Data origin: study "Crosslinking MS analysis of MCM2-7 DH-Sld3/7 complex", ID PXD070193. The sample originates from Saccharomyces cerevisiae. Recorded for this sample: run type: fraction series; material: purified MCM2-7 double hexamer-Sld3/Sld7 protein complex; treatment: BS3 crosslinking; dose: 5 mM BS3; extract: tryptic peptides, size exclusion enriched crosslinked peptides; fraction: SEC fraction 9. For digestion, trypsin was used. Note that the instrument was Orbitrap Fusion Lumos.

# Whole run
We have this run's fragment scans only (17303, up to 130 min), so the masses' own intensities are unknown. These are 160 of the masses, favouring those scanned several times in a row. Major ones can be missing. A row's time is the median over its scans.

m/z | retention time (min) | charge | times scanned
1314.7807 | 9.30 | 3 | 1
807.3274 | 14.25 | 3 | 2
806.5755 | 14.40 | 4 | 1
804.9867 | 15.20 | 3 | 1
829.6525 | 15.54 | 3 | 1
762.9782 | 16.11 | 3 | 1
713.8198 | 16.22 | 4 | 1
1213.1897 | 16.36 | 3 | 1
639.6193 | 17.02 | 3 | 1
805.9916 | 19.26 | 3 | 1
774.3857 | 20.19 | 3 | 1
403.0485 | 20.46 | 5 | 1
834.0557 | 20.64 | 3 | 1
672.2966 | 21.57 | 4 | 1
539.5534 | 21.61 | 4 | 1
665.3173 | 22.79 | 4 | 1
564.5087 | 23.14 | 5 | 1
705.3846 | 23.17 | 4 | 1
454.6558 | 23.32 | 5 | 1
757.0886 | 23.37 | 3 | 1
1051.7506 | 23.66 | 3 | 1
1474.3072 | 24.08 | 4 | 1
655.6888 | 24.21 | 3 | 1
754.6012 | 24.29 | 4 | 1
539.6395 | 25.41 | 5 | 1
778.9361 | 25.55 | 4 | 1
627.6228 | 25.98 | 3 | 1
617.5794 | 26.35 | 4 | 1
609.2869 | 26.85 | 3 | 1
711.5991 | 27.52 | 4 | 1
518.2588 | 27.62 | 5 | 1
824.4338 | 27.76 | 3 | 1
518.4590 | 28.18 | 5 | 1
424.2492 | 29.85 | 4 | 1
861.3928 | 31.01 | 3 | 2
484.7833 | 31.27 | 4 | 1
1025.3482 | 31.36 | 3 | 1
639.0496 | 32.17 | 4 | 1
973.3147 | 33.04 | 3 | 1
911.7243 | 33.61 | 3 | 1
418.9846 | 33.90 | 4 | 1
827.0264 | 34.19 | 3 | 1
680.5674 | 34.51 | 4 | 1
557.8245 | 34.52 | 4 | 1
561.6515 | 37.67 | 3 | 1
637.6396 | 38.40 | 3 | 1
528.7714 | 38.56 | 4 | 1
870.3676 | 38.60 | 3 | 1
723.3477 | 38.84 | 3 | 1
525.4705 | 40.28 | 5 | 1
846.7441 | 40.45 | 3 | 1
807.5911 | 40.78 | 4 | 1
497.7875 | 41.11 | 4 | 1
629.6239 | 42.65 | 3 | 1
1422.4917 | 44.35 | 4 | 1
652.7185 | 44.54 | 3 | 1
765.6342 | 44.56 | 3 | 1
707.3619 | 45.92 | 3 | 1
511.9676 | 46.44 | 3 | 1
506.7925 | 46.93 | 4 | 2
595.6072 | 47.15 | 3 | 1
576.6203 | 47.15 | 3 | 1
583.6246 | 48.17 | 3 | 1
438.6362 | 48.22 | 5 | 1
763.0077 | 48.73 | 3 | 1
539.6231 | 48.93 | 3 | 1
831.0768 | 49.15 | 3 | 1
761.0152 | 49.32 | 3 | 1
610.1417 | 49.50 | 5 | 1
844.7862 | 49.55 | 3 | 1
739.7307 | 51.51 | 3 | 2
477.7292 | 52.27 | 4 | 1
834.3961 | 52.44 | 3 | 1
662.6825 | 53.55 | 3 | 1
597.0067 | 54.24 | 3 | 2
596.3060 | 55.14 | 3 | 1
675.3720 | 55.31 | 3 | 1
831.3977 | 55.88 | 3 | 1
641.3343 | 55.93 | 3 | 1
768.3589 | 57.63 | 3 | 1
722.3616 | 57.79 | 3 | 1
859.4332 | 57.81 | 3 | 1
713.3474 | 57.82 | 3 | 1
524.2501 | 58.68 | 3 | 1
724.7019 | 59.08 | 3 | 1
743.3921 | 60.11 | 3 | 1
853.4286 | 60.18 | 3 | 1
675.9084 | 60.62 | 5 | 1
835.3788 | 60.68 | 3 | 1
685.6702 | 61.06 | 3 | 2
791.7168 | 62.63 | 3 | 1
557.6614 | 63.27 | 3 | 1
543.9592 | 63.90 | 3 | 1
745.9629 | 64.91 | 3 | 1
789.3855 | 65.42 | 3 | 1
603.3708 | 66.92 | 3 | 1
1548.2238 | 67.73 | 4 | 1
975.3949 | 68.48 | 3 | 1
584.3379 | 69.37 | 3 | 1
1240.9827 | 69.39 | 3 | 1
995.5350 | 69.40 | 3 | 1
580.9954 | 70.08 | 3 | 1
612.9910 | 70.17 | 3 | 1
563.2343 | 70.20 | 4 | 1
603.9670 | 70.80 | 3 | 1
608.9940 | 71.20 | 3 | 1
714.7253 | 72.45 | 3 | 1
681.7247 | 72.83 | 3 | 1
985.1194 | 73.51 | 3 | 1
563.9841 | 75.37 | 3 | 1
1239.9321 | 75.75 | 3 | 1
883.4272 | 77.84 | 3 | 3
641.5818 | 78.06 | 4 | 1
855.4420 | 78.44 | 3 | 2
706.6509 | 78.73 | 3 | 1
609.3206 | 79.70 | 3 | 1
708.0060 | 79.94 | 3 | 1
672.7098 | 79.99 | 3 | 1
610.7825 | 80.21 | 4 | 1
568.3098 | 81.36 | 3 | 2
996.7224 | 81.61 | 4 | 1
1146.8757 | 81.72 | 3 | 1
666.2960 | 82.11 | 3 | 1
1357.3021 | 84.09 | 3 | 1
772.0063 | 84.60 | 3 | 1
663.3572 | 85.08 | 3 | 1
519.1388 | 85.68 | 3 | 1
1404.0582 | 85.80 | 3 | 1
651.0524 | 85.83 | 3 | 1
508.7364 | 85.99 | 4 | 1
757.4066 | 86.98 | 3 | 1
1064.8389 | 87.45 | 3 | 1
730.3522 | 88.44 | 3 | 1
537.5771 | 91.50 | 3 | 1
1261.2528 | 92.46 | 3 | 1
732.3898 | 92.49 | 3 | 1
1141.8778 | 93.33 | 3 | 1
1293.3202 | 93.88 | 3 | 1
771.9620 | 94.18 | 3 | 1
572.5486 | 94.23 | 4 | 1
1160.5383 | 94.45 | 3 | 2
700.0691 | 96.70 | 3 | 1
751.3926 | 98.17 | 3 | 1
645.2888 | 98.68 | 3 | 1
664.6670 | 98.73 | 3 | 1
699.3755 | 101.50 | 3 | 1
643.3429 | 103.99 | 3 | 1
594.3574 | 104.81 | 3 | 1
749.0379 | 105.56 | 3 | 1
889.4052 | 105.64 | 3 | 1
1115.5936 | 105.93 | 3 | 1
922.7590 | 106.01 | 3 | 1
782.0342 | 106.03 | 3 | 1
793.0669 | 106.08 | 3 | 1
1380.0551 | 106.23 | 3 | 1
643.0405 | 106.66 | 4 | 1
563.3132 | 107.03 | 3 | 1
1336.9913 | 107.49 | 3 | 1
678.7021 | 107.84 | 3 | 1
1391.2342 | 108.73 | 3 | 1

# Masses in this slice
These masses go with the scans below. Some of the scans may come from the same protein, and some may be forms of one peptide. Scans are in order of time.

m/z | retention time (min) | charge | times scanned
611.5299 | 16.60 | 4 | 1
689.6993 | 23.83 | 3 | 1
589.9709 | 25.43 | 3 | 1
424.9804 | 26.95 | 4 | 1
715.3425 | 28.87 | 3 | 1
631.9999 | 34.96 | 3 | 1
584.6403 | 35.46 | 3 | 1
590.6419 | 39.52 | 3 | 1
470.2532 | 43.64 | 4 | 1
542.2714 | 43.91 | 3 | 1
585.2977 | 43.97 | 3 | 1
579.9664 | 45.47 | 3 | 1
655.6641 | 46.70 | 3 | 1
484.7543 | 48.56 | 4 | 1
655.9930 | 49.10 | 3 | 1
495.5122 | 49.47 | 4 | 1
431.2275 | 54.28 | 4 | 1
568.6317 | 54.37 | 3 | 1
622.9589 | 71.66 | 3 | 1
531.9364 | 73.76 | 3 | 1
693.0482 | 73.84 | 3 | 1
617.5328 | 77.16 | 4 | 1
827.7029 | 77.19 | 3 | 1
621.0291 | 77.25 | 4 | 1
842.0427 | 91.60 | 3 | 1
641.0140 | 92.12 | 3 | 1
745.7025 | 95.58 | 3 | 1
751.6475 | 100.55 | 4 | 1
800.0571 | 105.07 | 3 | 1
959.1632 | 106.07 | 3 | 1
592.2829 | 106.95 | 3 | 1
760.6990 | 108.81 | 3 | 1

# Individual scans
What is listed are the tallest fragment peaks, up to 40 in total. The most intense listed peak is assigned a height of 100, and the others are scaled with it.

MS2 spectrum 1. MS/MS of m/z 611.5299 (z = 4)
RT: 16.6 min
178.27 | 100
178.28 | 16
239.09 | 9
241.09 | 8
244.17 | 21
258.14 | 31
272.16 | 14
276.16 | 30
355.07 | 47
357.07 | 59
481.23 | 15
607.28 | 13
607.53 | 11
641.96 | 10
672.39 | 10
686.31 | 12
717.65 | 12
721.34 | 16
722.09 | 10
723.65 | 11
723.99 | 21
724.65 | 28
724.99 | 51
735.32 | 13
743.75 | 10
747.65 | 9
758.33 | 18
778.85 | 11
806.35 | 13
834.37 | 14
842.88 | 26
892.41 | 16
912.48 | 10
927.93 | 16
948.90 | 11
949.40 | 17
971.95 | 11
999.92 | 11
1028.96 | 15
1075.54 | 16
First choice: K[Acetyl]TDDSAVQDVRNEHADQTDEK, 90%
Protein: DDK kinase regulatory subunit DBF4 (DBF4, P32325)
Matched peaks:
- 724.99: y19+++ isotope
- 258.14: y2-H2O
- 276.16: y2
- 724.65: y19+++
- 842.88: y14++
- 244.17: a2
- 758.33: y20+++
- 892.41: y15++
- 721.34: y12++
- 927.93: y16++
- 481.23: y12+++
- 1028.96: y18++
- 272.16: b2
- 834.37: y14-NH3++
- 806.35: y7
- 607.28: precursor-NH3++++
- 735.32: y6
- 686.31: y18+++
- 607.53: precursor-NH3++++ isotope
- 778.85: y13++

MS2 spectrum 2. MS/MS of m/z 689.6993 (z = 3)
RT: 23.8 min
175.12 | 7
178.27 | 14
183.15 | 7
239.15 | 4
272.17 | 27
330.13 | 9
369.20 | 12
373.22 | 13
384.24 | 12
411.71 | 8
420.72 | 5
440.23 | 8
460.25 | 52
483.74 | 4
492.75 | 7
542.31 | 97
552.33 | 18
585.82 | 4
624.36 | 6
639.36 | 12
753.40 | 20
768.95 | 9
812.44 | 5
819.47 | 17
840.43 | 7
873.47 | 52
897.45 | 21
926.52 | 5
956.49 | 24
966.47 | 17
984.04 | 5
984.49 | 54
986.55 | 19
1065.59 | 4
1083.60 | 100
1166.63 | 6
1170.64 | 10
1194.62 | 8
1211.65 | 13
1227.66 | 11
First choice: not identified

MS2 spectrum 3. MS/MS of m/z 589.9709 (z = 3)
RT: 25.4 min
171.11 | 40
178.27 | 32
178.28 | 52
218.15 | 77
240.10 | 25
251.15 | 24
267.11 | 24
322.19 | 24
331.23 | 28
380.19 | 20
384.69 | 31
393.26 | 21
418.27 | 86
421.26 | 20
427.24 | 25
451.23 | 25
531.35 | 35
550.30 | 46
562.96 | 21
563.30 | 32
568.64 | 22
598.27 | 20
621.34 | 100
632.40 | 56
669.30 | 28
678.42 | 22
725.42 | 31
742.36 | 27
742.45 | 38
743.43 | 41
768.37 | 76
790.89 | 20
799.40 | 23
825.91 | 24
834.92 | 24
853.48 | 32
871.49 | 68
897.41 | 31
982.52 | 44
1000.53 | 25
First choice: VAIHEAM[Oxidation]EQQ[Ammonia-loss]TISIAK, 50% / VAIHEAM[Oxidation]EQ[Ammonia-loss]QTISIAK, 25%
The doubt is over which residue is modified.
Protein: DNA replication licensing factor MCM6 (MCM6, P53091) (or a close relative), if the peptide is right
Matched peaks, taking the likeliest candidate:
- 621.34: b6
- 418.27: y4
- 218.15: y2
- 768.37: b7
- 871.49: y8
- 632.40: y6
- 550.30: b5
- 982.52: y9-H2O
- 743.43: y7
- 171.11: b2
- 531.35: y5
- 853.48: y8-H2O
- 384.69: b7++
- 725.42: y7-H2O
- 897.41: b8
- 331.23: y3
- 427.24: y8-H2O++
- 240.10: int(QQ[Ammonia-loss])
- 1000.53: y9
- 451.23: int(AIHE)
- 322.19: int(AIH)
- 825.91: y15-H2O++
- 251.15: int(IH)
- 267.11: int(HE)
- 834.92: y15++
- 799.40: y14++
- 568.64: precursor-CH4SO+++
- 393.26: a4
- 421.26: b4
- 790.89: y14-NH3++
- 380.19: int(IHE)

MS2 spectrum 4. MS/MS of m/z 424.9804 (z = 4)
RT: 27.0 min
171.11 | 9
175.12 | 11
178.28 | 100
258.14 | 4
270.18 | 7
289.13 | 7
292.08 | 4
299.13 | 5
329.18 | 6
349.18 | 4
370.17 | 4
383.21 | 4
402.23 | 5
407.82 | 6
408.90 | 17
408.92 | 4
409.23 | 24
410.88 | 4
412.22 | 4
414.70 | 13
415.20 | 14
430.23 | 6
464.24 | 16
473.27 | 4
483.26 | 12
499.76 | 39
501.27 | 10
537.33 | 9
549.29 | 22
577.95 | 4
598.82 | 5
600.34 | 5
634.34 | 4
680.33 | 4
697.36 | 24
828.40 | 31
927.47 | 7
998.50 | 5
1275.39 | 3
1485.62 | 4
First choice: TASGIAVVAVMC[Carbamidomethyl]KPHR, 99%
Matched peaks:
- 499.76: y8++
- 828.40: y6
- 409.23: y3
- 697.36: y5
- 549.29: y9++
- 464.24: y7++
- 414.70: y6++
- 483.26: b6-H2O
- 175.12: y1
- 501.27: b6
- 171.11: int(GI)
- 537.33: y4
- 289.13: int(C[Carbamidomethyl]K)
- 927.47: y7
- 270.18: int(AVV)
- 329.18: int(ASGI)
- 430.23: b5
- 402.23: a5
- 600.34: b7
- 598.82: y10++
- 299.13: b4-H2O
- 998.50: y8
- 412.22: b5-H2O
- 292.08: int(MC[Carbamidomethyl])
- 634.34: y11++
- 473.27: a6
- 258.14: int(SGI)
- 349.18: y5++
- 680.33: y5-NH3

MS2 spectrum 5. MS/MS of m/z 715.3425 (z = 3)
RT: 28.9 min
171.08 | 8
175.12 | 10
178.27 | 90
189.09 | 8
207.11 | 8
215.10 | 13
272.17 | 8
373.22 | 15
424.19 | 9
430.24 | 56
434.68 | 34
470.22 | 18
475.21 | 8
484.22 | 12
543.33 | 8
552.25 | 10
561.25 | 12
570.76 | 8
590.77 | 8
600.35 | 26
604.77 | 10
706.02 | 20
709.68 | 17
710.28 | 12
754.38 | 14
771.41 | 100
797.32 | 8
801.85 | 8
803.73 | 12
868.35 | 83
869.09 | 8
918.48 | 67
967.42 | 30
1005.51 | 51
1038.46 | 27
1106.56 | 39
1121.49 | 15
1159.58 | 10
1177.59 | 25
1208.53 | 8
First choice: ASGAHQSNDVATSFGNGLGPTR, 99%
Protein: DDK kinase regulatory subunit DBF4 (DBF4, P32325)
Matched peaks:
- 771.41: y8
- 868.35: b9
- 918.48: y9
- 430.24: y4
- 1005.51: y10
- 1106.56: y11
- 434.68: b9++
- 967.42: b10
- 1038.46: b11
- 600.35: y6
- 1177.59: y12
- 373.22: y3
- 1121.49: b12-H2O
- 754.38: y8-NH3
- 215.10: int(DV)
- 484.22: b10++
- 561.25: b12-H2O++
- 552.25: b6
- 604.77: b13-H2O++
- 1159.58: y12-H2O
- 175.12: y1
- 424.19: b5
- 171.08: int(TS-H2O)
- 1208.53: b13-H2O
- 189.09: int(TS)
- 543.33: y5
- 207.11: y4-NH3++
- 475.21: b10-H2O++

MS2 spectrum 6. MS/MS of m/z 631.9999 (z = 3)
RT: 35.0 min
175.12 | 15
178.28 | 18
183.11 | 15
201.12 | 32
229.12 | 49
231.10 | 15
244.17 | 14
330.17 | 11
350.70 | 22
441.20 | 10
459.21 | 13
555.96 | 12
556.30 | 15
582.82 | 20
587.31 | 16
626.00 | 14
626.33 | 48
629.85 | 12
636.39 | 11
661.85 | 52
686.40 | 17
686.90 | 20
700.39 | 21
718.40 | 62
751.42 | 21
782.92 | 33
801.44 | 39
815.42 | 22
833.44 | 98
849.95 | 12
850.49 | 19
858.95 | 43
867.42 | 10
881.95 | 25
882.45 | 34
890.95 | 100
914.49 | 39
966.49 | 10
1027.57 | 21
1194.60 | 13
First choice: IDTELASHIVDLHM[Oxidation]KR, 99%
Protein: DNA replication licensing factor MCM6 (MCM6, P53091)
Matched peaks:
- 890.95: y15++
- 833.44: y14++
- 718.40: y12++
- 661.85: y11++
- 229.12: b2
- 626.33: y10++
- 858.95: y15-CH4SO++
- 914.49: y7
- 801.44: y14-CH4SO++
- 882.45: y15-NH3++
- 782.92: y13++
- 201.12: a2
- 881.95: y15-H2O++
- 815.42: y6
- 350.70: y5++
- 1027.57: y8
- 700.39: y5
- 751.42: y6-CH4SO
- 582.82: y9++
- 686.90: y12-CH4SO++ isotope
- 850.49: y7-CH4SO
- 686.40: y12-CH4SO++
- 587.31: y4
- 231.10: int(TE)
- 175.12: y1
- 556.30: y14+++ isotope
- 626.00: precursor-H2O+++
- 459.21: b4
- 1194.60: b11
- 555.96: y14+++
- 629.85: y11-CH4SO++
- 636.39: y5-CH4SO
- 330.17: b3
- 867.42: b8
- 441.20: b4-H2O

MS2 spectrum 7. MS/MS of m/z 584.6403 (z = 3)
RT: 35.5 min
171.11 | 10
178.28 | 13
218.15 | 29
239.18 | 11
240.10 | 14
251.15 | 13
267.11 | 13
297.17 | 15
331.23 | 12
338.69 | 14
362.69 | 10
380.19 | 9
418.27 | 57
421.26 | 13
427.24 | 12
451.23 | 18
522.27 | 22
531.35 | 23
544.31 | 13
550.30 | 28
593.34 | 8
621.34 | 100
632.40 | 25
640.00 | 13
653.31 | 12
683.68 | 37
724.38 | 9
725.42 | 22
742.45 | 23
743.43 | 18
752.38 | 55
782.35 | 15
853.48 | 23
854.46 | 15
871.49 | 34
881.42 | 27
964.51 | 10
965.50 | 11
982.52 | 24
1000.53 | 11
First choice: VAIHEAMEQQ[Ammonia-loss]TISIAK, 50% / VAIHEAMEQ[Ammonia-loss]QTISIAK, 25%
The doubt is over which residue is modified.
Protein: DNA replication licensing factor MCM6 (MCM6, P53091) (or a close relative), if the peptide is right
Matched peaks, taking the likeliest candidate:
- 621.34: b6
- 418.27: y4
- 752.38: b7
- 871.49: y8
- 218.15: y2
- 550.30: b5
- 881.42: b8
- 632.40: y6
- 982.52: y9-H2O
- 853.48: y8-H2O
- 531.35: y5
- 725.42: y7-H2O
- 743.43: y7
- 451.23: int(AIHE)
- 854.46: y8-NH3
- 240.10: int(QQ[Ammonia-loss])
- 267.11: int(HE)
- 421.26: b4
- 251.15: int(IH)
- 427.24: y8-H2O++
- 331.23: y3
- 1000.53: y9
- 171.11: b2
- 724.38: a7
- 380.19: int(IHE)
- 593.34: a6

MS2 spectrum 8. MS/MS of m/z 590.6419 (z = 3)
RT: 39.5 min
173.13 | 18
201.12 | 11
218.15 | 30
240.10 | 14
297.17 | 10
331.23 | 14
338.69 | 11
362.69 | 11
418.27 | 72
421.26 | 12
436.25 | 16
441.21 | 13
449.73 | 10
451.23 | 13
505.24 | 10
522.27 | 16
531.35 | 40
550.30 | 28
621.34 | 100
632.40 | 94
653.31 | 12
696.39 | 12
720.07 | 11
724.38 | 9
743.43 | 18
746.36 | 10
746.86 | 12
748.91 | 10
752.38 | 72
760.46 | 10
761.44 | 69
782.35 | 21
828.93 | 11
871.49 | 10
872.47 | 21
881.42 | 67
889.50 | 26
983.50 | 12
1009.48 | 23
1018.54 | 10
First choice: VAIHEAMEQQ[Deamidated]TISIAK, 99%
Protein: DNA replication licensing factor MCM6 (MCM6, P53091) (or a close relative)
Matched peaks:
- 621.34: b6
- 632.40: y6
- 418.27: y4
- 752.38: b7
- 761.44: y7
- 881.42: b8
- 531.35: y5
- 218.15: y2
- 550.30: b5
- 889.50: y8
- 1009.48: b9
- 872.47: y8-NH3
- 743.43: y7-H2O
- 436.25: y8-H2O++
- 331.23: y3
- 451.23: int(AIHE)
- 441.21: b8++
- 421.26: b4
- 201.12: y2-NH3
- 505.24: b9++
- 871.49: y8-H2O
- 1018.54: y9
- 724.38: a7

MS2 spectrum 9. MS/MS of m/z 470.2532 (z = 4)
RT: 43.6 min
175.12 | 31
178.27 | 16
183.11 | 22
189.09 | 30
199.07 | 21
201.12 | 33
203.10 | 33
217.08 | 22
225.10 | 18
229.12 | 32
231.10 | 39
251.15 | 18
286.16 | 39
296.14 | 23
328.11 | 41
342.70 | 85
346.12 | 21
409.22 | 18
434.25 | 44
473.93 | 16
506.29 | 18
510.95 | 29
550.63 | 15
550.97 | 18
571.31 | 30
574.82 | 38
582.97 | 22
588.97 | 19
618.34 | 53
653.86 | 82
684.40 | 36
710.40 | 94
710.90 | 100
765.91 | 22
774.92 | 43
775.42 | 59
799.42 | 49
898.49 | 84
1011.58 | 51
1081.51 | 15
Against scan 6, the neutral mass is about 15.99 Da lighter. Recurring here: that scan's b2 and y1. Shifted by that mass, divided by the ion's charge: scan 6's y4 to 571.31, y5 to 684.40, y5++ to 342.70, y6 to 799.42, y7 to 898.49.
First choice: IDTELASHIVDLHMKR, 99%
Protein: DNA replication licensing factor MCM6 (MCM6, P53091)
Matched peaks:
- 710.90: y12++ isotope
- 710.40: y12++
- 342.70: y5++
- 898.49: y7
- 653.86: y11++
- 775.42: y13++ isotope
- 618.34: y10++
- 1011.58: y8
- 799.42: y6
- 434.25: y3
- 774.92: y13++
- 328.11: int(DTE-H2O)
- 231.10: int(TE)
- 286.16: y4++
- 574.82: y9++
- 684.40: y5
- 203.10: int(TE-CO)
- 201.12: a2
- 229.12: b2
- 175.12: y1
- 571.31: y4
- 189.09: int(DT-CO)
- 296.14: int(ASH)
- 765.91: y13-H2O++
- 217.08: int(DT)
- 199.07: int(DT-H2O)
- 346.12: int(DTE)
- 588.97: y15+++
- 251.15: int(HI)
- 550.97: y14+++ isotope
- 409.22: int(LASH)
- 506.29: y8++
- 225.10: int(SH)
- 473.93: y12+++
- 550.63: y14+++

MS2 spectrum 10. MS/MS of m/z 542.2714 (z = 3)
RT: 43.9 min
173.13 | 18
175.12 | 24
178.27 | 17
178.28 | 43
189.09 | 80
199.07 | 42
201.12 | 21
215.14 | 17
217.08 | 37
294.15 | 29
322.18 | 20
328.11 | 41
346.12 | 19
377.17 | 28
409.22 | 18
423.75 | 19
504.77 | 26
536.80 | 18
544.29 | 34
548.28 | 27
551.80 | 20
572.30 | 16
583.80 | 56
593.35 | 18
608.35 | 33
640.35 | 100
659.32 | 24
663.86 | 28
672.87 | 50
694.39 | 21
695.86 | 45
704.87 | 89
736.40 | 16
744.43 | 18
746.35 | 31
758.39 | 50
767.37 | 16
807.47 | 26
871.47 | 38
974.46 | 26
First choice: DTELASHIVDLHM[Oxidation]K, 98%
Protein: DNA replication licensing factor MCM6 (MCM6, P53091)
Matched peaks:
- 640.35: y11++
- 704.87: y12++
- 189.09: a2
- 583.80: y10++
- 672.87: y12-CH4SO++
- 758.39: y6
- 695.86: y12-H2O++
- 199.07: b2-H2O
- 328.11: b3-H2O
- 871.47: y7
- 217.08: b2
- 544.29: y4
- 608.35: y11-CH4SO++
- 294.15: y2
- 548.28: y9++
- 807.47: y7-CH4SO
- 504.77: y8++
- 659.32: y5
- 694.39: y6-CH4SO
- 551.80: y10-CH4SO++
- 346.12: b3
- 409.22: int(LASH)

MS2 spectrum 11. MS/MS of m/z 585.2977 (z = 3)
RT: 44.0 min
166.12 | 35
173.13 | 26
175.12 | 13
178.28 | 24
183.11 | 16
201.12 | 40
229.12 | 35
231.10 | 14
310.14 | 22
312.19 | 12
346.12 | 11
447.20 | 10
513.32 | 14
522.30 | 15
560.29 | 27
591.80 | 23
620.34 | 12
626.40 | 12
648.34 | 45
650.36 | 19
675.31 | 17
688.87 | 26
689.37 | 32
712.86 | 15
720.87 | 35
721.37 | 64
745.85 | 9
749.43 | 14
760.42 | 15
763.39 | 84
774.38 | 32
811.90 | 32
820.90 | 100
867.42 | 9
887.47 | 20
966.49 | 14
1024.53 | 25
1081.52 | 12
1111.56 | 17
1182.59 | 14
Against scan 9, this peptide measures about 124.11 Da lighter. Recurring here: scan 9's b2. Shifted by that mass: that scan's y3 to 310.14 (y2 here), y4 to 447.20 (y3 here), y5 to 560.29 (y4 here), y6 to 675.31 (y5 here), y7 to 774.38 (y6 here).
First choice: IDTELASHIVDLHM[Dioxidation]K, 90%
Protein: DNA replication licensing factor MCM6 (MCM6, P53091)
Matched peaks:
- 820.90: y14++
- 763.39: y13++
- 648.34: y11++
- 201.12: a2
- 229.12: b2
- 811.90: y14-H2O++
- 774.38: y6
- 560.29: y4
- 1024.53: y8
- 591.80: y10++
- 310.14: y2
- 887.47: y7
- 675.31: y5
- 1111.56: y9
- 712.86: y12++
- 1182.59: y10
- 231.10: int(TE)
- 346.12: int(DTE)
- 447.20: y3
- 867.42: b8

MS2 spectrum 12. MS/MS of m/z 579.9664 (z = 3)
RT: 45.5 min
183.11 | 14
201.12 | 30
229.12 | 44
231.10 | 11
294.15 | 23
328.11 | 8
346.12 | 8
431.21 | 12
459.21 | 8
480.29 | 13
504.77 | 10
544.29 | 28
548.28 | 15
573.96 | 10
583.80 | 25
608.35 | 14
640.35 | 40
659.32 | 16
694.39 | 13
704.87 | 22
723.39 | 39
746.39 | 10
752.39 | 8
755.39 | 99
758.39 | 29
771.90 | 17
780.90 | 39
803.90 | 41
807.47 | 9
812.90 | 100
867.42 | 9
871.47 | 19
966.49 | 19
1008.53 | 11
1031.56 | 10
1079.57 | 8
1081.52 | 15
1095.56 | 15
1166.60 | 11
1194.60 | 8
Relative to scan 10, this peptide measures about 113.09 Da heavier. Shared peaks include scan 10's y5, y6, y7, y8++, y9++, y10++, y11++ and y12++. Moved by the same mass: that scan's b3 to 459.21 (b4 here).
First choice: IDTELASHIVDLHM[Oxidation]K, 99%
Protein: DNA replication licensing factor MCM6 (MCM6, P53091)
Matched peaks:
- 812.90: y14++
- 755.39: y13++
- 229.12: b2
- 803.90: y14-H2O++
- 640.35: y11++
- 723.39: y13-CH4SO++
- 780.90: y14-CH4SO++
- 201.12: a2
- 758.39: y6
- 544.29: y4
- 583.80: y10++
- 294.15: y2
- 704.87: y12++
- 871.47: y7
- 659.32: y5
- 1095.56: y9
- 548.28: y9++
- 608.35: y11-CH4SO++
- 694.39: y6-CH4SO
- 480.29: y4-CH4SO
- 431.21: y3
- 1008.53: y8
- 231.10: int(TE)
- 1166.60: y10
- 573.96: precursor-H2O+++
- 504.77: y8++
- 746.39: y13-H2O++
- 1031.56: y9-CH4SO
- 807.47: y7-CH4SO
- 867.42: b8
- 346.12: int(DTE)
- 1194.60: b11
- 459.21: b4
- 328.11: int(DTE-H2O)
- 1079.57: b10

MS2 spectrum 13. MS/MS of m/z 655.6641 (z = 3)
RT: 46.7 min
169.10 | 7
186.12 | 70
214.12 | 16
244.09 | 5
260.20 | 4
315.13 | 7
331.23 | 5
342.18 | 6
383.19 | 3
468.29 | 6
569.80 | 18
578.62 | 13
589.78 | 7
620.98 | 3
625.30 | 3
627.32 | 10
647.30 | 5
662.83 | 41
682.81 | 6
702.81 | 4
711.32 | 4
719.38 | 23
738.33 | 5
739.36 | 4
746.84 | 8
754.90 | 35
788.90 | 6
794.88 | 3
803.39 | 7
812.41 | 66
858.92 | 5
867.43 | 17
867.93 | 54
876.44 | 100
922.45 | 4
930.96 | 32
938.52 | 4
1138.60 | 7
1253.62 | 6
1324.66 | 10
First choice: NVQDAIADAEQRGEHALK, 99%
Matched peaks:
- 876.44: y16++
- 186.12: a2
- 812.41: y15++
- 867.93: y16-NH3++
- 662.83: y12++
- 754.90: y14++
- 719.38: y13++
- 569.80: y10++
- 867.43: y16-H2O++
- 214.12: b2
- 1324.66: y12
- 627.32: y11++
- 315.13: int(QDA)
- 1138.60: y10
- 1253.62: y11
- 468.29: y4
- 342.18: b3
- 331.23: y3
- 244.09: int(QD)
- 938.52: y8
- 260.20: y2

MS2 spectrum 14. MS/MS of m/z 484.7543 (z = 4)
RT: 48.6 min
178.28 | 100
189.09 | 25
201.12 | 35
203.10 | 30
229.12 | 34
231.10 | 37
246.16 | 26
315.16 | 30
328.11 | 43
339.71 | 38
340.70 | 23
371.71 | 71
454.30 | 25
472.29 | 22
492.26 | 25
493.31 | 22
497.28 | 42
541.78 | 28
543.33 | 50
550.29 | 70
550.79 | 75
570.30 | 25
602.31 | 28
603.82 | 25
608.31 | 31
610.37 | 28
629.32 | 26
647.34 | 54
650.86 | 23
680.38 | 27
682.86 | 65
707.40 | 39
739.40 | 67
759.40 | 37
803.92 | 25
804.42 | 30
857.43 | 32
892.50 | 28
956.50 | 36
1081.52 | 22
Against scan 6, the neutral mass is about 42.01 Da heavier. Recurring here: that scan's b2. Moved by the same mass, divided by the ion's charge: scan 6's y4 to 629.32, y5++ to 371.71, y6 to 857.43, y7 to 956.50, y9++ to 603.82.
First choice: IDTELASHIVDLHM[Oxidation]K[Acetyl]R, 85%
Protein: DNA replication licensing factor MCM6 (MCM6, P53091)
Matched peaks:
- 371.71: y5++
- 739.40: y12++
- 682.86: y11++
- 647.34: y10++
- 707.40: y12-CH4SO++
- 339.71: y5-CH4SO++
- 956.50: y7
- 201.12: a2
- 229.12: b2
- 857.43: y6
- 608.31: y15+++
- 315.16: y4++
- 804.42: y13++ isotope
- 892.50: y7-CH4SO
- 629.32: y4
- 803.92: y13++
- 492.26: y3
- 603.82: y9++
- 650.86: y11-CH4SO++

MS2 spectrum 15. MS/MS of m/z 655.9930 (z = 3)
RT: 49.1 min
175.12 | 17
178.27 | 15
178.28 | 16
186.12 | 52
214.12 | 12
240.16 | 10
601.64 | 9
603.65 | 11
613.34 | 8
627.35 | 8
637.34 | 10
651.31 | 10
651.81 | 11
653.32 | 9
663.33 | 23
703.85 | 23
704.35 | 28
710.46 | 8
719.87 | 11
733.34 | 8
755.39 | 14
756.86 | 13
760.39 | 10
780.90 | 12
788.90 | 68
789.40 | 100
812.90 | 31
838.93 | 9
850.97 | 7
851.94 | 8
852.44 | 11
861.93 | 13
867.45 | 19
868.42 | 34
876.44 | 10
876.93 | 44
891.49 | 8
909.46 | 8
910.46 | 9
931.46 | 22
Relative to scan 13, this peptide measures about 0.99 Da heavier. Recurring here: scan 13's b2. Moved by the same mass, divided by the ion's charge: scan 13's y12++ to 663.33, y13++ to 719.87, y14++ to 755.39, y15++ to 812.90, y16++ to 876.93.
First choice: NVQDAIADAEQ[Deamidated]RGEHALK, 55%
Matched peaks:
- 186.12: a2
- 876.93: y16++
- 868.42: y16-NH3++
- 812.90: y15++
- 663.33: y12++
- 755.39: y14++
- 214.12: b2
- 719.87: y13++

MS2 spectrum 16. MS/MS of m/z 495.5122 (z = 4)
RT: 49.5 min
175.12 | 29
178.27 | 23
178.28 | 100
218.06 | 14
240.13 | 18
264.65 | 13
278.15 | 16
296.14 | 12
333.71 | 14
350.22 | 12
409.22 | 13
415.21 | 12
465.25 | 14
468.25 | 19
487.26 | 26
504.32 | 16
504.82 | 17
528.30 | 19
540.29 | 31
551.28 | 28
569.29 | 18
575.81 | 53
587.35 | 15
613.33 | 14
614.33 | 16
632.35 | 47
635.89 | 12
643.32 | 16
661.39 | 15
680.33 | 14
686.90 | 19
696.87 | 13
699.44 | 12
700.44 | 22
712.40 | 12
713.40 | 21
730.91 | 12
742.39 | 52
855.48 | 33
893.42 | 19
First choice: EKIDTELASHIVDLHMK, 99%
Protein: DNA replication licensing factor MCM6 (MCM6, P53091)
Matched peaks:
- 575.81: y10++
- 742.39: y6
- 632.35: y11++
- 855.48: y7
- 540.29: y9++
- 468.25: b4-H2O
- 528.30: y4
- 240.13: b2-H2O
- 569.29: b5-H2O
- 278.15: y2
- 643.32: y5
- 465.25: int(HIVD)
- 264.65: y4++
- 409.22: int(LASH)
- 696.87: y12++
- 296.14: int(ASH)
- 415.21: y3

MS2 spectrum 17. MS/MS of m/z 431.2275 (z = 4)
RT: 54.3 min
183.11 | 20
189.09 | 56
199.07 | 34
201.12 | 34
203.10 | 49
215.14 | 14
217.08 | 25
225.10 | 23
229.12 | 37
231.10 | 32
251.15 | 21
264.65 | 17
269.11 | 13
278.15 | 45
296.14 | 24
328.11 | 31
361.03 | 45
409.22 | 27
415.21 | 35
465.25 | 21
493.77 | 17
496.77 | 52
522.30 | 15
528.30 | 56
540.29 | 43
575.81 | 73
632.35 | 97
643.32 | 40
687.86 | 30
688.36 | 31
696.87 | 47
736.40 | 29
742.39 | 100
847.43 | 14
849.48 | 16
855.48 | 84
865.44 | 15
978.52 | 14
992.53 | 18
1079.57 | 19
Compared with scan 12, the neutral mass is about 16.00 Da lighter. Recurring here: scan 12's b2 and b10. Shifted by that mass: that scan's y2 to 278.15, y3 to 415.21, y4 to 528.30, y6 to 742.39, y7 to 855.48.
First choice: IDTELASHIVDLHMK, 99%
Protein: DNA replication licensing factor MCM6 (MCM6, P53091)
Matched peaks:
- 742.39: y6
- 632.35: y11++
- 855.48: y7
- 575.81: y10++
- 528.30: y4
- 189.09: int(DT-CO)
- 496.77: y8++
- 203.10: int(TE-CO)
- 696.87: y12++
- 278.15: y2
- 540.29: b10++
- 643.32: b6
- 229.12: b2
- 415.21: y3
- 199.07: int(DT-H2O)
- 201.12: a2
- 231.10: int(TE)
- 688.36: y12-H2O++ isotope
- 687.86: y12-H2O++
- 409.22: int(LASH)
- 217.08: int(DT)
- 296.14: int(ASH)
- 225.10: int(SH)
- 251.15: int(HI)
- 465.25: int(HIVD)
- 1079.57: b10
- 992.53: y8
- 264.65: y4++
- 269.11: int(HM)

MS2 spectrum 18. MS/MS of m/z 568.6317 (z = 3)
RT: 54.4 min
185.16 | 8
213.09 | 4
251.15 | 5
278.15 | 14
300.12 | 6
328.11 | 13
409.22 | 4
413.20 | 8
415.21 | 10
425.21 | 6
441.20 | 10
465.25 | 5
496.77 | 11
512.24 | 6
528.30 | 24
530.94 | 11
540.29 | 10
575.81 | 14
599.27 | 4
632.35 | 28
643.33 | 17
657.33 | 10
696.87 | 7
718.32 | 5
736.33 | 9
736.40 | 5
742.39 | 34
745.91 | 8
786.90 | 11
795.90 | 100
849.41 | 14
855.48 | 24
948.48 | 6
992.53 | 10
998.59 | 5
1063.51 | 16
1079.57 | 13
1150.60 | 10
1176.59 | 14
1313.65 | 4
First choice: IDT[Dehydrated]ELASHIVDLHMK, 45% / ID[Dehydrated]TELASHIVDLHMK, 40%
The doubt is over which residue is modified.
Protein: DNA replication licensing factor MCM6 (MCM6, P53091)
Matched peaks, taking the likeliest candidate:
- 795.90: y14++
- 742.39: y6
- 632.35: y11++
- 855.48: y7
- 528.30: y4
- 643.33: y5
- 278.15: y2
- 1176.59: b11
- 849.41: b8
- 575.81: y10++
- 328.11: int(DT[Dehydrated]E)
- 1079.57: y9
- 496.77: y8++
- 530.94: y14+++
- 786.90: y14-H2O++
- 441.20: b4
- 540.29: y9++
- 992.53: y8
- 415.21: y3
- 1150.60: y10
- 413.20: a4
- 696.87: y12++
- 425.21: b8++
- 251.15: int(HI)
- 465.25: int(HIVD)
- 213.09: int(T[Dehydrated]E)
- 409.22: int(LASH)

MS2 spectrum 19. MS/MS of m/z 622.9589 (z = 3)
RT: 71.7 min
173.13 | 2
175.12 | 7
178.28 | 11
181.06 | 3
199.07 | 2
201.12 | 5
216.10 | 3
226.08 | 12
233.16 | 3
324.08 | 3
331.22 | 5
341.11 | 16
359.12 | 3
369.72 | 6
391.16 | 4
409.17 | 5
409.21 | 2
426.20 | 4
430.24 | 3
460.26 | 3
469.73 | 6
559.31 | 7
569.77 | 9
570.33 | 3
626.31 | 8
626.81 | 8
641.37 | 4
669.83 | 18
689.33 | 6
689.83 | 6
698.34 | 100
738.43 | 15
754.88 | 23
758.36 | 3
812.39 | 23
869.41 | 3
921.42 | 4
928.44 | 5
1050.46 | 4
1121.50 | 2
First choice: ENDLGSLAEYWEERR, 99%
Protein: DNA replication licensing factor MCM6 (MCM6, P53091)
Matched peaks:
- 698.34: y11++
- 754.88: y12++
- 812.39: y13++
- 669.83: y10++
- 341.11: b3-H2O
- 226.08: b2-H2O
- 569.77: y8++
- 626.81: y9++ isotope
- 626.31: y9++
- 175.12: y1
- 689.83: y11-H2O++ isotope
- 469.73: y6++
- 689.33: y11-H2O++
- 331.22: y2
- 201.12: int(SL)
- 921.42: y6-NH3
- 1050.46: y7-NH3
- 359.12: b3
- 758.36: y5-NH3
- 460.26: y3
- 869.41: y14++
- 216.10: a2
- 173.13: int(SL-CO)
- 1121.50: y8-NH3

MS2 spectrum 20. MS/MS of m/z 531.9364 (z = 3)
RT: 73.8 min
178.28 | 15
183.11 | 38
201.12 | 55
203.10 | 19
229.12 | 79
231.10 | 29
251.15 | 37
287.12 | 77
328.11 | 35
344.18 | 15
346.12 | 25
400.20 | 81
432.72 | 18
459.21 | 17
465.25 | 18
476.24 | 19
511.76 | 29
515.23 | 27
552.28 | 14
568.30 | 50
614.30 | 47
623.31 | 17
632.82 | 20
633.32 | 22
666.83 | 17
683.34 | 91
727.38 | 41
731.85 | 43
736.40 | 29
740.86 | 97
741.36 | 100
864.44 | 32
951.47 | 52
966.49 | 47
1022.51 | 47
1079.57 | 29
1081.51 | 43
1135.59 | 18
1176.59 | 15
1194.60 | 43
Relative to scan 17, this peptide measures about 128.09 Da lighter. The peaks in common include scan 17's b2 and b10. Shifted by that mass: that scan's y3 to 287.12 (y2 here), y4 to 400.20 (y3 here), y6 to 614.30 (y5 here), y7 to 727.38 (y6 here), y8 to 864.44 (y7 here).
First choice: IDTELASHIVDLHM, 99%
Protein: DNA replication licensing factor MCM6 (MCM6, P53091)
Matched peaks:
- 741.36: y13++ isotope
- 740.86: y13++
- 683.34: y12++
- 400.20: y3
- 229.12: b2
- 287.12: y2
- 201.12: a2
- 951.47: y8
- 568.30: y10++
- 614.30: y5
- 1022.51: y9
- 1194.60: b11
- 731.85: y13-H2O++
- 727.38: y6
- 251.15: int(HI)
- 328.11: int(DTE-H2O)
- 864.44: y7
- 231.10: int(TE)
- 511.76: y9++
- 1079.57: b10
- 515.23: y4
- 346.12: int(DTE)
- 633.32: y11++ isotope
- 632.82: y11++
- 203.10: int(TE-CO)
- 476.24: y8++
- 1135.59: y10
- 465.25: int(HIVD)
- 432.72: y7++
- 459.21: b4
- 344.18: int(TEL)
- 1176.59: b11-H2O

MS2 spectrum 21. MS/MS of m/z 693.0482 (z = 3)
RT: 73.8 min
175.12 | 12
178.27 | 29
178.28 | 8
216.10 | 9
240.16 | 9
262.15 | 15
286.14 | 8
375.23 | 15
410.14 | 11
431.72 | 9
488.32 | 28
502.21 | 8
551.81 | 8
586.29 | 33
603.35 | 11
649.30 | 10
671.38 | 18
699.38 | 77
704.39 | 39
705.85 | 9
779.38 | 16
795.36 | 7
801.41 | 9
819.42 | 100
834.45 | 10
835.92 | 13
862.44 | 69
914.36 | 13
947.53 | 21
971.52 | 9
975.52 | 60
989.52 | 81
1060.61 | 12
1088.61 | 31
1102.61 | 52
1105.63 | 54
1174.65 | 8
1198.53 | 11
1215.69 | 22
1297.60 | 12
First choice: RSVENIYLLK[Acetyl]DTDILSR, 90%
Protein: DDK kinase regulatory subunit DBF4 (DBF4, P32325)
Matched peaks:
- 819.42: y7
- 989.52: y8
- 699.38: b6
- 862.44: b7
- 975.52: b8
- 1102.61: y9
- 704.39: y6
- 586.29: b5
- 1088.61: b9
- 488.32: y4
- 1215.69: y10
- 947.53: a8
- 671.38: a6
- 262.15: y2
- 375.23: y3
- 1060.61: a9
- 175.12: y1
- 603.35: y5
- 834.45: a7
- 801.41: y7-H2O
- 431.72: b7++
- 971.52: y8-H2O
- 286.14: int(K[Acetyl]D)
- 551.81: y9++
- 502.21: int(K[Acetyl]DTD)

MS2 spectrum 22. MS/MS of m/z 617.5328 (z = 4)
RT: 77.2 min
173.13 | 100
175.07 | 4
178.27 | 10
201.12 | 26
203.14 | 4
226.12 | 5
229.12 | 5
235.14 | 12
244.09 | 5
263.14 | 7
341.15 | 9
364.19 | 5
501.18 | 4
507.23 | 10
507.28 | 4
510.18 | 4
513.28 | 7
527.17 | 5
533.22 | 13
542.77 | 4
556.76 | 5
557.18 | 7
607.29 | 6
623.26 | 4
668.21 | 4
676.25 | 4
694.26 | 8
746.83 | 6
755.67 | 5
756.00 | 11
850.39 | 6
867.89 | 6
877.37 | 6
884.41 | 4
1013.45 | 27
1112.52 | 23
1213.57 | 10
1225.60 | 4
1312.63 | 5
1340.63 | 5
First choice: TVYVIHPNC[Carbamidomethyl]EVLDQLEPQDSS with an aluminium ion in place of three protons (+23.958 Da) (unlocalised), 40%
Protein: DNA replication licensing factor MCM6 (MCM6, P53091), if the peptide is right
Matched peaks:
- 173.13: a2
- 201.12: b2
- 533.22: y5
- 235.14: int(VY-CO)
- 1213.57: b10
- 341.15: int(PQD)
- 263.14: int(VY)
- 513.28: int(YVIH)
- 607.29: b10++
- 1312.63: b11
- 229.12: int(EV)
- 226.12: int(PQ)
- 244.09: int(DQ)
- 364.19: b3
- 175.07: y2-H2O
- 668.21: y6-H2O
- 542.77: b9++
- 501.18: int(PNC[Carbamidomethyl]E)
- 510.18: int(DQLE[Cation:Al])

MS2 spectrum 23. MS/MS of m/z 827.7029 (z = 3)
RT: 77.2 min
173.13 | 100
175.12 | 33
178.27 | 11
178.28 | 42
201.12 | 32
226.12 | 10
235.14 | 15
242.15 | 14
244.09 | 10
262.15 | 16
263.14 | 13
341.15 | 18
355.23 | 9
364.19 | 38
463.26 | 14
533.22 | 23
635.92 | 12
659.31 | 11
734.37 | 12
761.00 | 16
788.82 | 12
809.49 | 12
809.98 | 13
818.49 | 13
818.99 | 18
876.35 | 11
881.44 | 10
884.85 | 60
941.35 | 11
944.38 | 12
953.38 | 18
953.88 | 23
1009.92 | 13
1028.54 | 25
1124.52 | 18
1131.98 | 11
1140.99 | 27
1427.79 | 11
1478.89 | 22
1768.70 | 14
First choice: TVYVIHPNC[Carbamidomethyl]EVLDQLEPQDSS, carrying a calcium ion in place of two protons (+37.947 Da) at an undetermined site, 40%
Protein: DNA replication licensing factor MCM6 (MCM6, P53091), if the peptide is right
Matched peaks:
- 173.13: a2
- 364.19: b3
- 201.12: b2
- 1140.99: y19++
- 953.88: y16++ isotope
- 533.22: y5
- 953.38: y16++
- 341.15: int(PQD)
- 761.00: y19+++
- 1768.70: y15
- 463.26: b4
- 1009.92: y17++
- 944.38: y16-H2O++
- 1131.98: y19-H2O++

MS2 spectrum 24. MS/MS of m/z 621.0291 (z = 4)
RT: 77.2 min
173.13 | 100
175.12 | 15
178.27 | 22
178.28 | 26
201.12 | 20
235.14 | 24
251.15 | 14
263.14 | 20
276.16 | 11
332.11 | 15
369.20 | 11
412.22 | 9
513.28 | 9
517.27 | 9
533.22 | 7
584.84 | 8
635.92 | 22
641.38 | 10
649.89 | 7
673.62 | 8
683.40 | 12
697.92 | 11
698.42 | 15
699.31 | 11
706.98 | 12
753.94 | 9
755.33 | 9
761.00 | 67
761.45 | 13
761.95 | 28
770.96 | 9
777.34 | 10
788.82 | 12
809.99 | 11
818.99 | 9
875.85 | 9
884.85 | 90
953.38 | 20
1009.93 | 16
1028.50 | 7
First choice: TVYVIHPNC[Carbamidomethyl]EVLDQLEPQDSS plus a calcium ion in place of two protons (+37.947 Da), site not determined, 40%
Protein: DNA replication licensing factor MCM6 (MCM6, P53091), if the peptide is right
Matched peaks:
- 173.13: a2
- 953.38: y16++
- 201.12: b2
- 1009.93: y17++
- 513.28: int(YVIH)
- 533.22: y5

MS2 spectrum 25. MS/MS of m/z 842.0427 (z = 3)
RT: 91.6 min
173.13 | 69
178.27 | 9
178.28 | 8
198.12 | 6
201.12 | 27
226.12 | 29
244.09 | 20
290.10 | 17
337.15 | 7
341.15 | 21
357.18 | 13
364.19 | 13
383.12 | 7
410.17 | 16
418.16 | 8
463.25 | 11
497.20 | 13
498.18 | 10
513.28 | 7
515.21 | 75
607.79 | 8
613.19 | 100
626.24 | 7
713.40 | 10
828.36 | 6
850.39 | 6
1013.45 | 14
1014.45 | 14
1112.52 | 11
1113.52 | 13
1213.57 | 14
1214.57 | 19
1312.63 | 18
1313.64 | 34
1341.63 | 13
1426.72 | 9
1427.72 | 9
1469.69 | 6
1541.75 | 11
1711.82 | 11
First choice: TVYVIHPNC[Carbamidomethyl]EVLDQLEPQDS[Phospho]S selected as M+1, 90% / TVYVIHPNC[Carbamidomethyl]EVLDQLEPQDSS[Phospho] selected as M+1, 10%
The doubt is over which residue is modified.
Protein: DNA replication licensing factor MCM6 (MCM6, P53091)
Matched peaks, taking the likeliest candidate:
- 613.19: y5
- 515.21: y5-H3PO4
- 173.13: a2
- 1313.64: b11 isotope
- 226.12: int(PQ)
- 201.12: b2
- 341.15: int(PQD)
- 244.09: int(DQ)
- 1214.57: b10 isotope
- 1312.63: b11
- 290.10: y3-H3PO4
- 1213.57: b10
- 364.19: b3
- 357.18: int(LDQ)
- 463.25: b4
- 713.40: b6
- 418.16: y4-H3PO4
- 513.28: int(YVIH)
- 198.12: int(PQ-CO)

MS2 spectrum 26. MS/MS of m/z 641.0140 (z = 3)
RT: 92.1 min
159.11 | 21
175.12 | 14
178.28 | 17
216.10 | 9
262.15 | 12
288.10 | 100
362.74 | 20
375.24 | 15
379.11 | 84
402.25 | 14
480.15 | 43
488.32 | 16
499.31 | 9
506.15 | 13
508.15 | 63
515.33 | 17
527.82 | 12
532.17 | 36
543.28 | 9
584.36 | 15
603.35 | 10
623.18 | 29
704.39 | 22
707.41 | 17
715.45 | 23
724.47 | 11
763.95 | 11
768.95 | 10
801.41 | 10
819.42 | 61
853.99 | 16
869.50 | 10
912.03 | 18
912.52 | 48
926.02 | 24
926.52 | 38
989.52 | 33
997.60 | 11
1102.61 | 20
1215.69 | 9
Compared with scan 21, the neutral mass is about 156.10 Da lighter. The peaks in common include that scan's y1, y2, y3, y4, y5, y6, y8 and y10. Shifted by that mass: scan 21's b6 to 543.28 (b5 here), b8 to 819.42 (b7 here).
First choice: SVENIYLLK[Acetyl]DTDILSR, 90%
Protein: DDK kinase regulatory subunit DBF4 (DBF4, P32325)
Matched peaks:
- 819.42: b7
- 989.52: y8
- 704.39: y6
- 159.11: a2
- 1102.61: b9
- 488.32: y4
- 375.24: y3
- 175.12: y1
- 262.15: y2
- 603.35: y5
- 801.41: b7-H2O
- 1215.69: y10
- 543.28: b5

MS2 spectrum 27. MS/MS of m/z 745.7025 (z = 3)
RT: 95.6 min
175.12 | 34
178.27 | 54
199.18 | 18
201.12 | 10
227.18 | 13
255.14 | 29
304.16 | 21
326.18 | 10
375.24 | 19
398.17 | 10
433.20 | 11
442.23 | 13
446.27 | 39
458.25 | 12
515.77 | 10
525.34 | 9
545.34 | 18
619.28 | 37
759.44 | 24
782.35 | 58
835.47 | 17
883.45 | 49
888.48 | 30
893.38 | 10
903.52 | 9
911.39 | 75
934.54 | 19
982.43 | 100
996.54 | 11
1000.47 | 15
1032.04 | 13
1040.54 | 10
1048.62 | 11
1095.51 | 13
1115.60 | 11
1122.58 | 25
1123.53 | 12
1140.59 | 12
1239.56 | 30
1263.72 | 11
First choice: LLQK[Acetyl]ENDLGSLAEYWEER, 98%
Protein: DNA replication licensing factor MCM6 (MCM6, P53091)
Matched peaks:
- 982.43: y7
- 911.39: y6
- 782.35: y5
- 883.45: b7
- 619.28: y4
- 175.12: y1
- 1239.56: y10
- 1122.58: b10-H2O
- 304.16: y2
- 199.18: a2
- 1095.51: y8
- 442.23: b7++
- 227.18: b2
- 1140.59: b10
- 996.54: b8
- 433.20: y3
- 201.12: int(SL)
- 893.38: y6-H2O
- 525.34: b4

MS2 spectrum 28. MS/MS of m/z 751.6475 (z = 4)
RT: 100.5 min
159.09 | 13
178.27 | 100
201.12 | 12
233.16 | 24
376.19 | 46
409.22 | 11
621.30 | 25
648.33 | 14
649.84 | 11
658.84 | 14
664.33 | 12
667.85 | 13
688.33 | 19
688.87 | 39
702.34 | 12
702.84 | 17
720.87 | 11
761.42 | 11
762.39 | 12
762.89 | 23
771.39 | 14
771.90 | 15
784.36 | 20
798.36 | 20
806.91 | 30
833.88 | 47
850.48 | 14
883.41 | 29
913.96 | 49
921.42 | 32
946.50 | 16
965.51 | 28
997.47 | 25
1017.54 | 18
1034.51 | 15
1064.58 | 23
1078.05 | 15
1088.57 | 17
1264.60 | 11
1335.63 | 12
First choice: KIAEVDREGAEELTAVDIVDWYLLQK, 90%
Protein: DNA replication licensing factor MCM6 (MCM6, P53091)
Matched peaks:
- 913.96: b17++
- 806.91: b15++
- 965.51: y7
- 1064.58: y8
- 771.90: b14++ isotope
- 850.48: y6
- 771.39: b14++
- 159.09: imm. W
- 664.33: b12++
- 762.39: b14-H2O++
- 720.87: b13++
Further peaks fit a co-eluting peptide: IFDLVAMEATELHYPDYAR [z=3] - b3 376.19, y3 409.22, y5 621.30, y6 784.36, y7 921.42, y8 1034.51, y10 1264.60, y11 1335.63

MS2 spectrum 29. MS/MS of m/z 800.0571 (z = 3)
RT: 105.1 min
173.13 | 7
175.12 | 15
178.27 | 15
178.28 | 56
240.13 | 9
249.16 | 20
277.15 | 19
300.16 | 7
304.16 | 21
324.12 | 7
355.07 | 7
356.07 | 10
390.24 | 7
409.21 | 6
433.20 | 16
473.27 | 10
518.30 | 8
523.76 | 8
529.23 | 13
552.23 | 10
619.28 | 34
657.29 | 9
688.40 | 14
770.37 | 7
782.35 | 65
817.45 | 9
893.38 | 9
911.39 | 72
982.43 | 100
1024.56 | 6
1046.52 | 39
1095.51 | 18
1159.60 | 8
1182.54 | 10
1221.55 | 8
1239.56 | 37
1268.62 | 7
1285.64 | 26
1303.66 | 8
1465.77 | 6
Against scan 27, this peptide measures about 163.06 Da heavier. Shared peaks include scan 27's y2, y3, y4, y5, y6, y7, y8 and y10. Shifted by that mass, divided by the ion's charge: scan 27's b2 to 390.24 (b3 here), b4 to 688.40 (b5 here), b7 to 1046.52 (b8 here), b7++ to 523.76 (b8++ here), b8 to 1159.60 (b9 here).
First choice: YLLQK[Acetyl]ENDLGSLAEYWEER, 99%
Protein: DNA replication licensing factor MCM6 (MCM6, P53091)
Matched peaks:
- 982.43: y7
- 911.39: y6
- 782.35: y5
- 1046.52: b8
- 1239.56: y10
- 619.28: y4
- 1285.64: b11-H2O
- 304.16: y2
- 249.16: a2
- 277.15: b2
- 1095.51: y8
- 433.20: y3
- 175.12: y1
- 688.40: b5
- 529.23: int(K[Acetyl]END)
- 1182.54: y9
- 893.38: y6-H2O
- 817.45: b6
- 1221.55: y10-H2O
- 1159.60: b9
- 523.76: b8++
- 518.30: b4
- 1303.66: b11
- 300.16: int(K[Acetyl]E)
- 390.24: b3

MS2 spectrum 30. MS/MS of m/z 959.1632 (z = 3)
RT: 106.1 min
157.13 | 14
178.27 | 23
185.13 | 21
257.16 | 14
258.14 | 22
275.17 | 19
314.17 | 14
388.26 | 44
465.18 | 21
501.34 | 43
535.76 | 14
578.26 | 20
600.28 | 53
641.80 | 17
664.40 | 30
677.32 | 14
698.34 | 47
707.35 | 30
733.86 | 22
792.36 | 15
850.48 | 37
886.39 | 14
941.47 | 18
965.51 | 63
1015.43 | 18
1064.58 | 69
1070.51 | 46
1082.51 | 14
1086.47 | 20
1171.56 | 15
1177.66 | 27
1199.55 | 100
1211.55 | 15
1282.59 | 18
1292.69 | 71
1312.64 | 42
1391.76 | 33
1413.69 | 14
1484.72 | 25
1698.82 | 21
Against scan 28, the neutral mass is about 128.09 Da lighter. The peaks in common include that scan's y6, y7 and y8. Shifted by that mass, divided by the ion's charge: that scan's b12++ to 600.28 (b11++ here), b14++ to 707.35 (b13++ here).
First choice: IAEVDREGAEELTAVDIVDWYLLQK, 99%
Protein: DNA replication licensing factor MCM6 (MCM6, P53091)
Matched peaks:
- 1199.55: b11
- 1292.69: y10
- 1064.58: y8
- 965.51: y7
- 600.28: b11++
- 698.34: b13-H2O++
- 1070.51: b10
- 388.26: y3
- 501.34: y4
- 1312.64: b12
- 850.48: y6
- 1391.76: y11
- 707.35: b13++
- 664.40: y5
- 1177.66: y9
- 1484.72: b14
- 258.14: y2-NH3
- 733.86: b14-H2O++
- 1698.82: b16
- 185.13: b2
- 465.18: int(DWY)
- 578.26: int(DWYL)
- 275.17: y2
- 941.47: b9
- 1171.56: a11
- 1413.69: b13
- 257.16: y2-H2O
- 157.13: a2
- 314.17: b3
- 535.76: b10++

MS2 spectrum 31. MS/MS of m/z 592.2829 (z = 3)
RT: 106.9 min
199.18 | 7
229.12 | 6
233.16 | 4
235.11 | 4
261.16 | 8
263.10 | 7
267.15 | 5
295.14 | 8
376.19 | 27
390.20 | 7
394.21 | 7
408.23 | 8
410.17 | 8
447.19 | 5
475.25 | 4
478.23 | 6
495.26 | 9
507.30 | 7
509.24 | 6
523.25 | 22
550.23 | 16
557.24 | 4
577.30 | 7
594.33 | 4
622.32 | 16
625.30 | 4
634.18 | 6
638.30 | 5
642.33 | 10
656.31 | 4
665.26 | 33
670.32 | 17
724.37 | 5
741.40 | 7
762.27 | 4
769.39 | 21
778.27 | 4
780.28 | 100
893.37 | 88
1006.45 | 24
First choice: FDLFFVILDDC[Carbamidomethyl]NEK, 99%
Protein: DNA replication licensing factor MCM6 (MCM6, P53091)
Matched peaks:
- 780.28: y6
- 893.37: y7
- 665.26: y5
- 376.19: b3
- 1006.45: y8
- 523.25: b4
- 769.39: b6
- 670.32: b5
- 550.23: y4
- 642.33: a5
- 495.26: a4
- 261.16: int(LF)
- 408.23: int(LFF)
- 295.14: int(FF)
- 263.10: b2
- 390.20: y3
- 741.40: a6
- 507.30: int(LFFV)
- 394.21: int(FFV)
- 229.12: int(DL)
- 447.19: y7++
- 267.15: int(FF-CO)
- 762.27: y6-H2O
- 233.16: int(LF-CO)
- 235.11: a2

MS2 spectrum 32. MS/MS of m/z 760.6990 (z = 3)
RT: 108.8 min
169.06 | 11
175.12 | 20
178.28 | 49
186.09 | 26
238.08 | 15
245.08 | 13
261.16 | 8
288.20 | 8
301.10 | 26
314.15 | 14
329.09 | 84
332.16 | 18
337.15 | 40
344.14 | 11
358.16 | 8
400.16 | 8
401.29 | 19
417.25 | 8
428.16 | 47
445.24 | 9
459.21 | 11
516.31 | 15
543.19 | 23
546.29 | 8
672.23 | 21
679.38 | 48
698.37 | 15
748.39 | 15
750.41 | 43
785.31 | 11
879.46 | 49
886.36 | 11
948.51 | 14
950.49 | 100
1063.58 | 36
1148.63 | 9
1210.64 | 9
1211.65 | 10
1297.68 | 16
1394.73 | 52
First choice: AN[Ammonia-loss]C[Carbamidomethyl]VDEITPSFIAEAYDLLR, 70%
Protein: DNA replication licensing factor MCM6 (MCM6, P53091), if the peptide is right
Matched peaks:
- 950.49: y8
- 329.09: b3
- 1394.73: y12
- 879.46: y7
- 679.38: y5
- 428.16: b4
- 750.41: y6
- 1063.58: y9
- 301.10: a3
- 543.19: b5
- 672.23: b6
- 175.12: y1
- 401.29: y3
- 332.16: int(PSF)
- 1297.68: y11
- 516.31: y4
- 748.39: y13++
- 314.15: int(PSF-H2O)
- 245.08: int(DE)
- 785.31: b7
- 886.36: b8
- 459.21: int(DEIT)
- 169.06: b2
- 344.14: int(VDE)
- 1211.65: y10 isotope
- 445.24: int(PSFI)
- 1210.64: y10
- 400.16: a4
- 288.20: y2
- 261.16: int(FI)
- 358.16: int(DEI)

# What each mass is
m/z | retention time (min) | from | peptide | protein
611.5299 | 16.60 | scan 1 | K[Acetyl]TDDSAVQDVRNEHADQTDEK | DBF4
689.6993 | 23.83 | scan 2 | unknown | -
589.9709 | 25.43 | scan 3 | VAIHEAM[Oxidation]EQQ[Ammonia-loss]TISIAK (uncertain) | MCM6 (or a close relative), if the peptide is right
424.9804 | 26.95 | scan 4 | TASGIAVVAVMC[Carbamidomethyl]KPHR | -
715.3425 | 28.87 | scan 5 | ASGAHQSNDVATSFGNGLGPTR | DBF4
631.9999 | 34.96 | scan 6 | IDTELASHIVDLHM[Oxidation]KR | MCM6
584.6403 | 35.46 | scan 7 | VAIHEAMEQQ[Ammonia-loss]TISIAK (uncertain) | MCM6 (or a close relative), if the peptide is right
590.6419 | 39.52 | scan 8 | VAIHEAMEQQ[Deamidated]TISIAK | MCM6 (or a close relative)
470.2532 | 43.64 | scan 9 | IDTELASHIVDLHMKR | MCM6
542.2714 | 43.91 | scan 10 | DTELASHIVDLHM[Oxidation]K | MCM6
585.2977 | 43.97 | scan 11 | IDTELASHIVDLHM[Dioxidation]K | MCM6
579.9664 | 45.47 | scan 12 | IDTELASHIVDLHM[Oxidation]K | MCM6
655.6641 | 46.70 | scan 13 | NVQDAIADAEQRGEHALK | -
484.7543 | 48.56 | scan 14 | IDTELASHIVDLHM[Oxidation]K[Acetyl]R | MCM6
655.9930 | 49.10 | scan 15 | NVQDAIADAEQ[Deamidated]RGEHALK (uncertain) | -
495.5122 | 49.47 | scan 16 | EKIDTELASHIVDLHMK | MCM6
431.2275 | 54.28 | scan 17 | IDTELASHIVDLHMK | MCM6
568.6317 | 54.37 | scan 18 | IDT[Dehydrated]ELASHIVDLHMK (site uncertain) | MCM6
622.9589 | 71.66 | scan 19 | ENDLGSLAEYWEERR | MCM6
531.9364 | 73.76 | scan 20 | IDTELASHIVDLHM | MCM6
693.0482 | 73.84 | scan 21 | RSVENIYLLK[Acetyl]DTDILSR | DBF4
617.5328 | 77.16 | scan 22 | TVYVIHPNC[Carbamidomethyl]EVLDQLEPQDSS + an aluminium ion in place of three protons (+23.958 Da) (site open) (only a guess) | MCM6, if the peptide is right
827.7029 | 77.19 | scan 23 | TVYVIHPNC[Carbamidomethyl]EVLDQLEPQDSS with a calcium ion in place of two protons (+37.947 Da); the site is not settled (only a guess) | MCM6, if the peptide is right
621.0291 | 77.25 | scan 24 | TVYVIHPNC[Carbamidomethyl]EVLDQLEPQDSS and a calcium ion in place of two protons (+37.947 Da), position not fixed by the fragments (only a guess) | MCM6, if the peptide is right
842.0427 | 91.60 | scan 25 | TVYVIHPNC[Carbamidomethyl]EVLDQLEPQDS[Phospho]S selected as M+1 (site uncertain) | MCM6
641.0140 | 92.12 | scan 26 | SVENIYLLK[Acetyl]DTDILSR | DBF4
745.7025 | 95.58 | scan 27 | LLQK[Acetyl]ENDLGSLAEYWEER | MCM6
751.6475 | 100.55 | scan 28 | KIAEVDREGAEELTAVDIVDWYLLQK | MCM6
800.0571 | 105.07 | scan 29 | YLLQK[Acetyl]ENDLGSLAEYWEER | MCM6
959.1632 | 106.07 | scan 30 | IAEVDREGAEELTAVDIVDWYLLQK | MCM6
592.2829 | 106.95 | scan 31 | FDLFFVILDDC[Carbamidomethyl]NEK | MCM6
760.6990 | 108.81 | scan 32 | AN[Ammonia-loss]C[Carbamidomethyl]VDEITPSFIAEAYDLLR (uncertain) | MCM6, if the peptide is right

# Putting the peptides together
- Scans 1, 5, 21 and 26: 4 peptides of DDK kinase regulatory subunit DBF4 (DBF4, P32325). These scans cover residues 177-193, 396-416 and 495-516 of its 704 residues.
- Scans 6, 8, 9, 10, 11, 12, 14, 16, 17, 18, 19, 20, 25, 27, 28, 29, 30 and 31: 13 peptides of DNA replication licensing factor MCM6 (MCM6, P53091). These scans cover residues 650-665, 709-738, 919-959 and 997-1017 of its 1017 residues. 1 of the peptides could also come from a close relative. Scans 3, 7, 22, 23, 24 and 32 may belong here too.